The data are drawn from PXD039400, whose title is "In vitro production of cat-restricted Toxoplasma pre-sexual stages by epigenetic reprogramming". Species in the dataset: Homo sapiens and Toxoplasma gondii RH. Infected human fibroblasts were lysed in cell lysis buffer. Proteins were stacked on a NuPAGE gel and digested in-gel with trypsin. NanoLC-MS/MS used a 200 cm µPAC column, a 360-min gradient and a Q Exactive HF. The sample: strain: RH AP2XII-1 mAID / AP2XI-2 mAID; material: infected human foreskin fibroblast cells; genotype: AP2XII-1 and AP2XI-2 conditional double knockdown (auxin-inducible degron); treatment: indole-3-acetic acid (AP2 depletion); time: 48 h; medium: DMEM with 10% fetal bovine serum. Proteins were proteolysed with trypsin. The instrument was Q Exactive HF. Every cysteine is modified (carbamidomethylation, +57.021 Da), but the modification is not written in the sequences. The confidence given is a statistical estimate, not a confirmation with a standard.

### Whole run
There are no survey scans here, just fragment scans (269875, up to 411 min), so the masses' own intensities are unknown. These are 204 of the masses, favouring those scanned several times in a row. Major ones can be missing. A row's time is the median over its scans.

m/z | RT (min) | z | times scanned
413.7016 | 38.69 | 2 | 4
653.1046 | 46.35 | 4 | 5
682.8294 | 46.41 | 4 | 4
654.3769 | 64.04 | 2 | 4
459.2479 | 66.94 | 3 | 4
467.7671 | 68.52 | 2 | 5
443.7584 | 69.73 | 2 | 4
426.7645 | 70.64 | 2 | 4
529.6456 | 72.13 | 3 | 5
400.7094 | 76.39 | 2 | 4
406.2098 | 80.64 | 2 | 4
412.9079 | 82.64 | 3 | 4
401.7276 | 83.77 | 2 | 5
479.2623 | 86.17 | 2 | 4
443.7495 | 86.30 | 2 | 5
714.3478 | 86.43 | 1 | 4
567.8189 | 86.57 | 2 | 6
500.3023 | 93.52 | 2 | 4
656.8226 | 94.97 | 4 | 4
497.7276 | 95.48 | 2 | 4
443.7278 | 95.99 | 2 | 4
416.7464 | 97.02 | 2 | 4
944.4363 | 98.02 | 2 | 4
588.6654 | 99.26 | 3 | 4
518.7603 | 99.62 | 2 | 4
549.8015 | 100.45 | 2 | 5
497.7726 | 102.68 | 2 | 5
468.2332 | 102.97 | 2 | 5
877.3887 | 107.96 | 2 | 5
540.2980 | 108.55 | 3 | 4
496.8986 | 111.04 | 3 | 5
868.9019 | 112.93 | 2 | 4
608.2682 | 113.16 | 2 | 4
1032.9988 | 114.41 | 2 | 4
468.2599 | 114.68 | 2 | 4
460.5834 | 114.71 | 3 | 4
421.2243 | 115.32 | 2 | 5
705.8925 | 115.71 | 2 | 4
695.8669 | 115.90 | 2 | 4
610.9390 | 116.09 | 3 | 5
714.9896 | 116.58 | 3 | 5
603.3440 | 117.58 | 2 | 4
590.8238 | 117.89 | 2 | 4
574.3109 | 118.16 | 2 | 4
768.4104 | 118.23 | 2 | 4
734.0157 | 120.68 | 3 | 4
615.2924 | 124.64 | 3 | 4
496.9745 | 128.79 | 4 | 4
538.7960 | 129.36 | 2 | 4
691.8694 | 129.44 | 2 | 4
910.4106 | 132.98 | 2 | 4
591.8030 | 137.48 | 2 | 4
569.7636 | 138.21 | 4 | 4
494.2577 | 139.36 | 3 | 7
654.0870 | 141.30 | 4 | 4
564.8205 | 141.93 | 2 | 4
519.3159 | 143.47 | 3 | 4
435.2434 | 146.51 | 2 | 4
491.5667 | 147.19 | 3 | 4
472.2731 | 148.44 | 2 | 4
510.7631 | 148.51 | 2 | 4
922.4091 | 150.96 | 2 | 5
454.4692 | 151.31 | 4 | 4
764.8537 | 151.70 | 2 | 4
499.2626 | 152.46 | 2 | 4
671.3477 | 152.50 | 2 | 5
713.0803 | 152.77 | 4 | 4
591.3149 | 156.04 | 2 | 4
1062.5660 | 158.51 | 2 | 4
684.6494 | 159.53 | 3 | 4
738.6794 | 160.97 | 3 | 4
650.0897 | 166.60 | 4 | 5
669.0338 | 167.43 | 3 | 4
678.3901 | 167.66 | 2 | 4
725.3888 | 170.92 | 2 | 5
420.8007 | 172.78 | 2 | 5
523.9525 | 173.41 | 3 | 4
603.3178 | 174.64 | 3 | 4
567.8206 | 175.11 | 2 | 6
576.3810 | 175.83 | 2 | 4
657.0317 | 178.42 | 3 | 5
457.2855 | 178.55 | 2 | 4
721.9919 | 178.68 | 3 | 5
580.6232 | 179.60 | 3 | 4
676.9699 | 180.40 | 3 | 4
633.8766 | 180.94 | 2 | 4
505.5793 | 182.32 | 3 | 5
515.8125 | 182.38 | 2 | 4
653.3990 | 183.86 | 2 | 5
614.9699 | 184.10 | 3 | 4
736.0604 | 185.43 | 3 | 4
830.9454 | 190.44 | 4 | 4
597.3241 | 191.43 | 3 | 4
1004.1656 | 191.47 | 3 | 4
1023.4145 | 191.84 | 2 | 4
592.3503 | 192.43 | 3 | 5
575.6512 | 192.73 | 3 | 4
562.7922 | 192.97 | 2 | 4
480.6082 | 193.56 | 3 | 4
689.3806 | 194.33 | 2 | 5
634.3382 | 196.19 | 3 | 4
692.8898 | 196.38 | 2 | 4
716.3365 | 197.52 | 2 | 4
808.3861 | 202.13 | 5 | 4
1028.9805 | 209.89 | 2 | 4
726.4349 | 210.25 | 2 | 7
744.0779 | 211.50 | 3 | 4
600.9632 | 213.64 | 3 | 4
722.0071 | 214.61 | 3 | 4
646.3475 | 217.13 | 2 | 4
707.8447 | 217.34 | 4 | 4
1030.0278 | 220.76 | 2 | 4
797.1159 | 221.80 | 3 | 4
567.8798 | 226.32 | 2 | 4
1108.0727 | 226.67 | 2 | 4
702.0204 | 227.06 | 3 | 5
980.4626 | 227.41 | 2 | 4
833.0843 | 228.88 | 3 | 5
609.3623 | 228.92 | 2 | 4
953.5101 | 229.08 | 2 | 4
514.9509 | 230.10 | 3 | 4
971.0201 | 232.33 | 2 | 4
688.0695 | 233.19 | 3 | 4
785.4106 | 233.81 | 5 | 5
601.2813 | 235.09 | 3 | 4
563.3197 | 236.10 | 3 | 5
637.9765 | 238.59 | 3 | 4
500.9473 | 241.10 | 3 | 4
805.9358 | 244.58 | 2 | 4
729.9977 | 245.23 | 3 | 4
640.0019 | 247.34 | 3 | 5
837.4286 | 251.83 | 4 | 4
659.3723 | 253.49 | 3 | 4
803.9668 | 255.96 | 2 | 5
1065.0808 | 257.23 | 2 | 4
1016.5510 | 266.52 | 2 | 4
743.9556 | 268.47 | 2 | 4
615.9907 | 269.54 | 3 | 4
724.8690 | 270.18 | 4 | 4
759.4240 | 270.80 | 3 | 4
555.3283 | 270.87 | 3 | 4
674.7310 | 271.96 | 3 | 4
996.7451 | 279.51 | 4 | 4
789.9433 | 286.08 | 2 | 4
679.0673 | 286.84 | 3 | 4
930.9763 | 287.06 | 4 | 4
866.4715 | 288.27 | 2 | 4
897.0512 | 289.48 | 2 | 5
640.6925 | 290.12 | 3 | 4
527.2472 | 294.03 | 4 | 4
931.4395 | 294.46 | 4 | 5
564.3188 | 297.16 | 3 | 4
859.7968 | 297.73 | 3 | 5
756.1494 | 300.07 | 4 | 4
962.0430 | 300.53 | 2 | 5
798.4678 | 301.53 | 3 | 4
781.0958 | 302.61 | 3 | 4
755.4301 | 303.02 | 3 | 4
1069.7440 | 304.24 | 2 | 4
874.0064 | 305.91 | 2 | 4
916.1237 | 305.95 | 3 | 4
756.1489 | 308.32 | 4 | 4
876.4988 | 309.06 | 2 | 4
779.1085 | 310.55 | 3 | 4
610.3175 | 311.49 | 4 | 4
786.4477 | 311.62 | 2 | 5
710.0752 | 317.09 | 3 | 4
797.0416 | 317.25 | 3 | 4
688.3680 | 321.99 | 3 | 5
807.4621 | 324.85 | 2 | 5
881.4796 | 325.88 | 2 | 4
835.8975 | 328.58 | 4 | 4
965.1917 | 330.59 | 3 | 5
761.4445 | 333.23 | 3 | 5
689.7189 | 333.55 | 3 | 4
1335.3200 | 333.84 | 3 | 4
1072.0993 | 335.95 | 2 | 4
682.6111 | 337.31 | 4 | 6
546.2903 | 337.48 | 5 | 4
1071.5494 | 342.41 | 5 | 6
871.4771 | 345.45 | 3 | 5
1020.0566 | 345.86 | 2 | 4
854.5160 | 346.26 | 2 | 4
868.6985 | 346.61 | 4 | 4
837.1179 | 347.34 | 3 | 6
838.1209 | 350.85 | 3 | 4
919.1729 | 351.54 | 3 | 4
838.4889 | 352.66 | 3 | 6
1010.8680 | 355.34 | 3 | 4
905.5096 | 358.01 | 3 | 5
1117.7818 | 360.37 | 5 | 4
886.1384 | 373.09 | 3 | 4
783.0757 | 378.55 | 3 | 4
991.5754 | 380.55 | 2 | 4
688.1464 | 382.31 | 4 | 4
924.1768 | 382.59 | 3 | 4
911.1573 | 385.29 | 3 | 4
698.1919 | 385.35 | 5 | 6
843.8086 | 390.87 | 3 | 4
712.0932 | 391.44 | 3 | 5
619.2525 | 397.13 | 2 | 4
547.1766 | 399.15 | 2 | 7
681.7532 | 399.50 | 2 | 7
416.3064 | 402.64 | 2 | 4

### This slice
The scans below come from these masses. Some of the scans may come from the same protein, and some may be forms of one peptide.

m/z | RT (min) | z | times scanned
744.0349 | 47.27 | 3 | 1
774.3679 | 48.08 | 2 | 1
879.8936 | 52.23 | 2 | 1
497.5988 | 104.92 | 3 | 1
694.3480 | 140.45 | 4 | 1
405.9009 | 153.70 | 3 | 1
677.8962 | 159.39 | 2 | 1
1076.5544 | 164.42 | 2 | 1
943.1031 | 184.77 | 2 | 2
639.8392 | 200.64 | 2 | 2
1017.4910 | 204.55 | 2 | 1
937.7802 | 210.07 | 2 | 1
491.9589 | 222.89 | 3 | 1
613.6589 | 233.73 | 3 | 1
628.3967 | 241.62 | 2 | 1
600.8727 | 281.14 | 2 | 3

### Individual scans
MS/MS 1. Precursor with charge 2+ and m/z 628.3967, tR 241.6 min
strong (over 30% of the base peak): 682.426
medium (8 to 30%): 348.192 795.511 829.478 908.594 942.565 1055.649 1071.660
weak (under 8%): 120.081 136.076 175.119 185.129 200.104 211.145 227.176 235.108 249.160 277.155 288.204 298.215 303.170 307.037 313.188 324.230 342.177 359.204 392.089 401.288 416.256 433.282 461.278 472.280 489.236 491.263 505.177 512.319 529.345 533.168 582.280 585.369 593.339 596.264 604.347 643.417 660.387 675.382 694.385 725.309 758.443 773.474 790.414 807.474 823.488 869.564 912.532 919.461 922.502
Interpretation: LAYLLPLLPSR
Certainty: 0.99
Fragment matches: 175.119 y1, 359.204 y3, 585.369 y5, 682.426 y6, 795.511 y7, 908.594 y8, 1071.660 y9, 185.129 b2, 348.192 b3, 461.278 b4, 342.177 y3-NH3, 433.282 a4, 211.145 LP internal, 227.176 LL internal, 235.108 AY internal, 249.160 YL-CO internal, 277.155 YL internal, 324.230 LLP internal, 136.076 imm. Y

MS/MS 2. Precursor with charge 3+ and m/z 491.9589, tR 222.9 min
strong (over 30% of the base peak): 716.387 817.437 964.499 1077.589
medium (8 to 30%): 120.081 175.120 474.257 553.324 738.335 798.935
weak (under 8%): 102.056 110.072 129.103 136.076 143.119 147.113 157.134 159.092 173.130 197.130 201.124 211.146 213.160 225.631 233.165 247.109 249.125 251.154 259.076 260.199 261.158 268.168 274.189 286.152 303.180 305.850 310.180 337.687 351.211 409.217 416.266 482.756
Interpretation: LALVLFTYHLQR
Certainty: 0.99
Fragment matches: 175.120 y1, 303.180 y2, 416.266 y3, 553.324 y4, 716.387 y5, 817.437 y6, 409.217 y6^2+, 964.499 y7, 482.756 y7^2+, 1077.589 y8, 286.152 y2-NH3, 157.134 a2, 213.160 LV internal, 249.125 FT internal, 110.072 imm. H, 120.081 imm. F, 136.076 imm. Y

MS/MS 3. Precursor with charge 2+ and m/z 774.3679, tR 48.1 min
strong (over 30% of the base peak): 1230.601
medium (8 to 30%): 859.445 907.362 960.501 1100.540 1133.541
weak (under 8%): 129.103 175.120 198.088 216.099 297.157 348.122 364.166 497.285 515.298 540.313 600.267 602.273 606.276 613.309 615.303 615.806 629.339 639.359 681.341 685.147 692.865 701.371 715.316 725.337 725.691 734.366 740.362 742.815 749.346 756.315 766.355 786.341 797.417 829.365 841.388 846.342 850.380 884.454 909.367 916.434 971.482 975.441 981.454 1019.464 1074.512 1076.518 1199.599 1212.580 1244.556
Interpretation: SMEVESSSAAAPPQR as its M+1 isotope
Certainty: 0.90
Fragment matches: 175.120 y1, 497.285 y4, 639.359 y6, 797.417 y8, 884.454 y9, 971.482 y10, 1100.540 y11, 1199.599 y12, 348.122 b3, 1244.556 b13

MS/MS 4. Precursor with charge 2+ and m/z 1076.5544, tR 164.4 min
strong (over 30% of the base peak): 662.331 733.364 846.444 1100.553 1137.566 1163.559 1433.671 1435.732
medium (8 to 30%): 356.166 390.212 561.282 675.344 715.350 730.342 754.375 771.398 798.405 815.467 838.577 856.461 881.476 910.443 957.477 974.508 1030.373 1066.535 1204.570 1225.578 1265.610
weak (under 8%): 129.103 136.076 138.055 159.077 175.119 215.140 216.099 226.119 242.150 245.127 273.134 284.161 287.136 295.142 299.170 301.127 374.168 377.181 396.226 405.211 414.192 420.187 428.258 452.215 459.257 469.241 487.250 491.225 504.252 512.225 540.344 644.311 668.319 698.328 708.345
Interpretation: SASQITQGLQYQIATGNWGK as its M+1 isotope
Certainty: 0.98
Fragment matches: 390.212 y3, 504.252 y4, 561.282 y5, 662.331 y6, 733.364 y7, 846.444 y8, 974.508 y9, 1137.566 y10, 1265.610 y11, 1435.732 y13, 159.077 b2, 374.168 b4, 487.250 b5, 129.103 y1-H2O, 644.311 y6-H2O, 715.350 y7-H2O, 957.477 y9-NH3, 469.241 b5-H2O, 459.257 a5, 215.140 IT internal, 216.099 SQ internal, 242.150 QI internal, 273.134 NW-CO internal, 287.136 ASQ internal, 299.170 QGL internal, 301.127 NW internal, 405.211 LQY internal, 420.187 QYQ internal, 136.076 imm. Y

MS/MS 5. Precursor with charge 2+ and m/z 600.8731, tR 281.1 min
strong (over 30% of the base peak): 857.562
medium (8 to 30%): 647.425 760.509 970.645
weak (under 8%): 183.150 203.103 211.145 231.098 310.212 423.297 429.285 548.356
Interpretation: TEIPIVILFR
Certainty: 0.99
Fragment matches: 548.356 y4, 647.425 y5, 760.509 y6, 857.562 y7, 429.285 y7^2+, 970.645 y8, 231.098 b2, 203.103 a2, 183.150 IP-CO internal, 211.145 IP internal, 310.212 PIV internal, 423.297 IPIV internal

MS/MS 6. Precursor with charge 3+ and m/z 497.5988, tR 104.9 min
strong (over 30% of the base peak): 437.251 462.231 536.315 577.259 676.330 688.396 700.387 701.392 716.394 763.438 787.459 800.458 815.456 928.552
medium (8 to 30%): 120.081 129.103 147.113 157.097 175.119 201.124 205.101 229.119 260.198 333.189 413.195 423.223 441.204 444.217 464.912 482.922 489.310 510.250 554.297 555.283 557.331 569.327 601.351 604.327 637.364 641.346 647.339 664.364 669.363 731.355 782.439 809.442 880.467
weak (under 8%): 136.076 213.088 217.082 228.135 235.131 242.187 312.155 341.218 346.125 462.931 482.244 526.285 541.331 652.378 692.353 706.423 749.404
Interpretation: AMRPLFVVDEGTR
Certainty: 0.99
Fragment matches: 175.119 y1, 333.189 y3, 462.231 y4, 577.259 y5, 676.330 y6, 569.327 b5, 716.394 b6, 815.456 b7, 444.217 y4-H2O, 541.331 a5, 688.396 a6, 120.081 imm. F

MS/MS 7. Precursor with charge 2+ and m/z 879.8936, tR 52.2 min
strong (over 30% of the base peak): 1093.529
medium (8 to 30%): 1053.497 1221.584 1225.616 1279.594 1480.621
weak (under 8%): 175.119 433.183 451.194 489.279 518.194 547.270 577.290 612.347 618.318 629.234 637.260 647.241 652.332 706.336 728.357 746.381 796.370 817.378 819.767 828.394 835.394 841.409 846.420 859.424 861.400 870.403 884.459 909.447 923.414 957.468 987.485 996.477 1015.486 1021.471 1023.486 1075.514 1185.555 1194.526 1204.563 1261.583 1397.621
Interpretation: GGSGGYGEPSYGAEGVGTR as its M+1 isotope
Certainty: 0.90
Fragment matches: 175.119 y1, 489.279 y5, 618.318 y6, 746.381 y8, 909.447 y9, 996.477 y10, 1093.529 y11, 547.270 y11^2+, 1279.594 y13, 1075.514 y11-H2O, 1204.563 y12-H2O, 1261.583 y13-H2O, 647.241 b8-H2O

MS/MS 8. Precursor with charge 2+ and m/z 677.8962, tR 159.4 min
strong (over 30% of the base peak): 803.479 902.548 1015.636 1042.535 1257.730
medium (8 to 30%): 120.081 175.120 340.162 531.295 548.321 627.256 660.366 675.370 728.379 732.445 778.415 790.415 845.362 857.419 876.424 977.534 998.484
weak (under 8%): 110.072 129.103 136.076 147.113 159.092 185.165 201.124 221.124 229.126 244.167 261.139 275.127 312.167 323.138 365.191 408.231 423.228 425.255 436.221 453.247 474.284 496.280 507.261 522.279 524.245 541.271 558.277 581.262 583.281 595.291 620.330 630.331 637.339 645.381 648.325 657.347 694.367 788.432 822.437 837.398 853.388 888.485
Interpretation: PGGQIVAALPYIR
Certainty: 0.99
Fragment matches: 175.120 y1, 548.321 y4, 732.445 y6, 803.479 y7, 902.548 y8, 1015.636 y9, 1257.730 y12, 340.162 b4, 453.247 b5, 531.295 y4-NH3, 323.138 b4-NH3, 436.221 b5-NH3, 312.167 a4, 425.255 a5, 136.076 imm. Y

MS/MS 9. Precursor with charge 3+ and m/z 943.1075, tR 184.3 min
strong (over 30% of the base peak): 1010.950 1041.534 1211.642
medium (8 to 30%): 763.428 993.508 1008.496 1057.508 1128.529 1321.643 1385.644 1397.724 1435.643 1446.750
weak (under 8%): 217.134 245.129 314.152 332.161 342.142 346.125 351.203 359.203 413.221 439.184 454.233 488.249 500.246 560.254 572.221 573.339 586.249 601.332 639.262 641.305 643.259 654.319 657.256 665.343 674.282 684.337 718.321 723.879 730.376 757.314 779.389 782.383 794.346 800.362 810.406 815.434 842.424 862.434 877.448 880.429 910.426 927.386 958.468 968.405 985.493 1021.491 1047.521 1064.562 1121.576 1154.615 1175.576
Interpretation: TEDM(ox)PFNEEGITPDLIMNPHAVPSR as its M+1 isotope
Certainty: 0.50
Not ruled out: TEDM(ox)PFN(deam)EEGITPDLIMNPHAVPSR (prob. 0.25); TEDMP(ox)FNEEGITPDLIMNPHAVPSR as its M+1 isotope (prob. 0.10)
Fragment matches for the leading candidate: 359.203 y3, 763.428 y7, 877.448 y8, 1008.496 y9, 1121.576 y10, 1446.750 y13, 723.879 y13^2+, 346.125 b3, 245.129 y2-NH3

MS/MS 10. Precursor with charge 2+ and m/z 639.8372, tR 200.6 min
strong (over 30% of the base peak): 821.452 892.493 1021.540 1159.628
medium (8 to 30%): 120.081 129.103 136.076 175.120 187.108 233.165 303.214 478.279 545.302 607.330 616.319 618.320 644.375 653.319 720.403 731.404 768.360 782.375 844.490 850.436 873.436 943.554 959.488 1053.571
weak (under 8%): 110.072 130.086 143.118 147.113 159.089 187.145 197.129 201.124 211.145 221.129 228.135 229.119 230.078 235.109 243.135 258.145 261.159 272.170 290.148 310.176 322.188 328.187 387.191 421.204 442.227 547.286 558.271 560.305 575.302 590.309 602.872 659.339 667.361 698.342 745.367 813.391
Interpretation: SGIEATIEGVFR
Certainty: 0.99
Fragment matches: 175.120 y1, 322.188 y2, 478.279 y4, 607.330 y5, 720.403 y6, 821.452 y7, 892.493 y8, 1021.540 y9, 258.145 b3, 387.191 b4, 243.135 IE internal, 120.081 imm. F

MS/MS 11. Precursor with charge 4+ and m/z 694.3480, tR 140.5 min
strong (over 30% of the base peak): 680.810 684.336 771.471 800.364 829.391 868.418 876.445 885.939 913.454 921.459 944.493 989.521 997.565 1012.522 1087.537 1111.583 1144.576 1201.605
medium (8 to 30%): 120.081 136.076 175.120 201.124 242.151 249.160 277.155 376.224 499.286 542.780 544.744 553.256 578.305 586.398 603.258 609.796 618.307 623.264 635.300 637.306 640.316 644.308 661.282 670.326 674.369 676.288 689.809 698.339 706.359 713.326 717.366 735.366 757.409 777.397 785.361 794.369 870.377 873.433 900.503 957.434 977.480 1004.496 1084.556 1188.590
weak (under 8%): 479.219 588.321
Interpretation: QLHNTHWGMICPAETPEGQAVGLVK as its M+1 isotope
Certainty: 0.90
Fragment matches: 586.398 y6, 771.471 y8, 900.503 y9, 997.565 y10, 499.286 y10^2+, 242.151 b2, 553.256 b9^2+, 609.796 b10^2+, 689.809 b11^2+, 957.434 b8-NH3, 479.219 b8-NH3^2+, 544.744 b9-NH3^2+, 680.810 b11-H2O^2+

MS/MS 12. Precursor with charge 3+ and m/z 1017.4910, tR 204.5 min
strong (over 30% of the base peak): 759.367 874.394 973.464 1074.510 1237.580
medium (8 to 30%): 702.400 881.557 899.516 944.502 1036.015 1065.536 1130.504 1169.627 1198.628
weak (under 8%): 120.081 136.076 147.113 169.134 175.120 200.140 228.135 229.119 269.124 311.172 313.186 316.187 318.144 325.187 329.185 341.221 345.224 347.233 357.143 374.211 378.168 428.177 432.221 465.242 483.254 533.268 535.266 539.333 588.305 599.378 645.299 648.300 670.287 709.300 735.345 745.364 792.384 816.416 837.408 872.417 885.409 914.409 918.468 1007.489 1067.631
Interpretation: NLTYSSPLYVDVEQTTYTVDPETGAER as its M+2 isotope
Certainty: 0.90
Fragment matches: 175.120 y1, 432.221 y4, 533.268 y5, 759.367 y7, 874.394 y8, 973.464 y9, 1074.510 y10, 1237.580 y11, 228.135 b2, 329.185 b3, 311.172 b3-H2O, 648.300 b6-H2O, 200.140 a2, 229.119 VE internal, 374.211 PLY internal, 378.168 YVD internal, 588.305 PLYVD internal, 136.076 imm. Y

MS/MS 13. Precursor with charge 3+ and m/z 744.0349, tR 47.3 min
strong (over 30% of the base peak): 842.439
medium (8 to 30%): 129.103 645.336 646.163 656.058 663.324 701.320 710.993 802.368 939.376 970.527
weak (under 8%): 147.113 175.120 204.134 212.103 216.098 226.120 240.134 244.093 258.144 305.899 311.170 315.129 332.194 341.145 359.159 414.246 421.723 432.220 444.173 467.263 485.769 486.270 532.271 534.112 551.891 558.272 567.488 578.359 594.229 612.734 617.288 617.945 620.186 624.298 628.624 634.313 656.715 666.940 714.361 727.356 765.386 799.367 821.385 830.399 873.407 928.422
Interpretation: NEAEKETEETVKPGGVAEGAGK
Certainty: 0.99
Fragment matches: 147.113 y1, 204.134 y2, 332.194 y4, 532.271 y6, 842.439 y10, 421.723 y10^2+, 970.527 y11, 485.769 y11^2+, 765.386 y16^2+, 244.093 b2, 315.129 b3, 444.173 b4, 129.103 y1-H2O, 258.144 y3-NH3, 216.098 a2, 212.103 PGG internal, 311.170 PGGV internal, 486.270 y11^2+ iso1

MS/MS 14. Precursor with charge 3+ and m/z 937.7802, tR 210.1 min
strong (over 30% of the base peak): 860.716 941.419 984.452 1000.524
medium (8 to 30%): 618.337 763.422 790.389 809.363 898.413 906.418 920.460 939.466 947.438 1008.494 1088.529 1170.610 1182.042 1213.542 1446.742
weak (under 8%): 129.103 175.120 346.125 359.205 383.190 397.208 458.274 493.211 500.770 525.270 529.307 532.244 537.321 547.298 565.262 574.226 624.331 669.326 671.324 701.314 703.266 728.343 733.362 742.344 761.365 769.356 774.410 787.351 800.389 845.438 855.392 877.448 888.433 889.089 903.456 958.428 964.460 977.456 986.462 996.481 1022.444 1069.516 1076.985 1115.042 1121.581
Interpretation: TEDMPFNEEGITPDLIMNPHAVPSR as its M+1 isotope
Certainty: 0.95
Fragment matches: 175.120 y1, 359.205 y3, 458.274 y4, 529.307 y5, 763.422 y7, 877.448 y8, 1008.494 y9, 1121.581 y10, 1446.742 y13, 774.410 y14^2+, 346.125 b3, 574.226 b5, 703.266 b6-H2O

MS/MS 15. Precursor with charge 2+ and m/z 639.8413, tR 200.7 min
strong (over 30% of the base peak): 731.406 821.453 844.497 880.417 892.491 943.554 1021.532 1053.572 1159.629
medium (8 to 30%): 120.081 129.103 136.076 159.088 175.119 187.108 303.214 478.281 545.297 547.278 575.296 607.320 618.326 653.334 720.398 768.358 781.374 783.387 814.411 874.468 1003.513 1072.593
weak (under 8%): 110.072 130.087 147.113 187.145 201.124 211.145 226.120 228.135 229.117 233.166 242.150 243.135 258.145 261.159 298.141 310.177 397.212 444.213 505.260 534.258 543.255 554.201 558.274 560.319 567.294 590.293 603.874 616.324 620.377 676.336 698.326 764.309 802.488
Same precursor as scan 10 and at about the same time. Shared peaks include scan 10's b3, y1, y4, y5, y7, y8 and y9.
Interpretation: SGIEATIEGVFR
Certainty: 0.99
Fragment matches: 175.119 y1, 478.281 y4, 607.320 y5, 821.453 y7, 892.491 y8, 1021.532 y9, 258.145 b3, 590.293 y5-NH3, 1003.513 y9-H2O, 783.387 b8-H2O, 120.081 imm. F

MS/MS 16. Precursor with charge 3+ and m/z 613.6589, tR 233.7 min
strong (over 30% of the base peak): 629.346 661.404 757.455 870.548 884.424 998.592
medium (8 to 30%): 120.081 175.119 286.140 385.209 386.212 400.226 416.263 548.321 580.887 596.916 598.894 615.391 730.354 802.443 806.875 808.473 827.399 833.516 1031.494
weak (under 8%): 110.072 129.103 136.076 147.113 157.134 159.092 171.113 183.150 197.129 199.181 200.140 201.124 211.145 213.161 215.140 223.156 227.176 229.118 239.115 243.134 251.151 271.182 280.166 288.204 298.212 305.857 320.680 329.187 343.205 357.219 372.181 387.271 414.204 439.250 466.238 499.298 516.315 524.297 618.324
Interpretation: HLPSLIFFGPTYYQR
Certainty: 0.99
Fragment matches: 175.119 y1, 466.238 y3, 730.354 y5, 827.399 y6, 414.204 y6^2+, 884.424 y7, 1031.494 y8, 251.151 b2, 548.321 b5, 661.404 b6, 808.473 b7, 223.156 a2, 110.072 imm. H, 120.081 imm. F, 136.076 imm. Y

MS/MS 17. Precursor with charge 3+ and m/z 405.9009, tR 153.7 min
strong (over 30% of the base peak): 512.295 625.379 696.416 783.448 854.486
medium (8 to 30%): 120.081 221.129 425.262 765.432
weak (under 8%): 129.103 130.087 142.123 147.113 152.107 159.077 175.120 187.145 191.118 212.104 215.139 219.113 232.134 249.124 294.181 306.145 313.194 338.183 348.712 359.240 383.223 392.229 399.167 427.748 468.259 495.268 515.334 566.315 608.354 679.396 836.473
Interpretation: LTFASALSHLR
Certainty: 0.99
Fragment matches: 175.120 y1, 425.262 y3, 512.295 y4, 625.379 y5, 313.194 y5^2+, 696.416 y6, 348.712 y6^2+, 783.448 y7, 392.229 y7^2+, 854.486 y8, 427.748 y8^2+, 215.139 b2, 495.268 y4-NH3, 608.354 y5-NH3, 679.396 y6-NH3, 765.432 y7-H2O, 383.223 y7-H2O^2+, 836.473 y8-H2O, 187.145 a2, 159.077 AS internal, 191.118 FA-CO internal, 219.113 FA internal, 221.129 TF-CO internal, 249.124 TF internal, 306.145 FAS internal, 338.183 LSH internal, 120.081 imm. F

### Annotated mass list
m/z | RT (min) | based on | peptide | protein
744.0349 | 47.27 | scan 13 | NEAEKETEETVKPGGVAEGAGK | Uncharacterized protein (V4Z399)
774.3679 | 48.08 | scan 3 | SMEVESSSAAAPPQR as its M+1 isotope | Uncharacterized protein (V4Z399)
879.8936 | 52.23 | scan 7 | GGSGGYGEPSYGAEGVGTR as its M+1 isotope | DNA-directed RNA polymerase subunit beta (B9PL56)
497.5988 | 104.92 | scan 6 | AMRPLFVVDEGTR | DNA-directed RNA polymerase subunit beta (B9PL56)
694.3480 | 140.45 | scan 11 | QLHNTHWGMICPAETPEGQAVGLVK as its M+1 isotope | DNA-directed RNA polymerase subunit beta (B9PL56)
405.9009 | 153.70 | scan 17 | LTFASALSHLR | DNA-directed RNA polymerase subunit beta (B9PL56)
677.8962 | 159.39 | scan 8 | PGGQIVAALPYIR | DNA-directed RNA polymerase subunit beta (B9PL56)
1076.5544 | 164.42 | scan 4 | SASQITQGLQYQIATGNWGK as its M+1 isotope | DNA-directed RNA polymerase subunit beta (B9PL56)
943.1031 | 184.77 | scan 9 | TEDM(ox)PFNEEGITPDLIMNPHAVPSR as its M+1 isotope (modification uncertain) | DNA-directed RNA polymerase subunit beta (B9PL56)
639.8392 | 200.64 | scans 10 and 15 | SGIEATIEGVFR | Uncharacterized protein (V4Z399)
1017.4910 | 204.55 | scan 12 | NLTYSSPLYVDVEQTTYTVDPETGAER as its M+2 isotope | DNA-directed RNA polymerase subunit beta (B9PL56)
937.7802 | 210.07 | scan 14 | TEDMPFNEEGITPDLIMNPHAVPSR as its M+1 isotope | DNA-directed RNA polymerase subunit beta (B9PL56)
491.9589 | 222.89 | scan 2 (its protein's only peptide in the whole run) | LALVLFTYHLQR | DHRSX (rests on one peptide)
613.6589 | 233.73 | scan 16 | HLPSLIFFGPTYYQR | DNA-directed RNA polymerase subunit beta (B9PL56)
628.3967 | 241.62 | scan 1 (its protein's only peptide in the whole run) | LAYLLPLLPSR | Putative transmembrane protein (B9QJS3) (rests on one peptide)
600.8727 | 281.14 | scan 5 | TEIPIVILFR | DNA-directed RNA polymerase subunit beta (B9PL56)

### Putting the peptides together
- Scans 3, 10, 13 and 15: 3 peptides of Uncharacterized protein (BN1205_087025, V4Z399, Toxoplasma gondii). These scans cover residues 7-21, 497-518 and 533-544 of its 612 residues.
- Scans 4, 5, 6, 7, 8, 9, 11, 12, 14, 16 and 17: 10 peptides of DNA-directed RNA polymerase subunit beta (BN1205_076350, B9PL56, Toxoplasma gondii). These scans cover residues 7-25, 183-209, 325-347, 510-529, 547-557, 574-598, 694-706, 1035-1059 and 1119-1133 of its 1259 residues.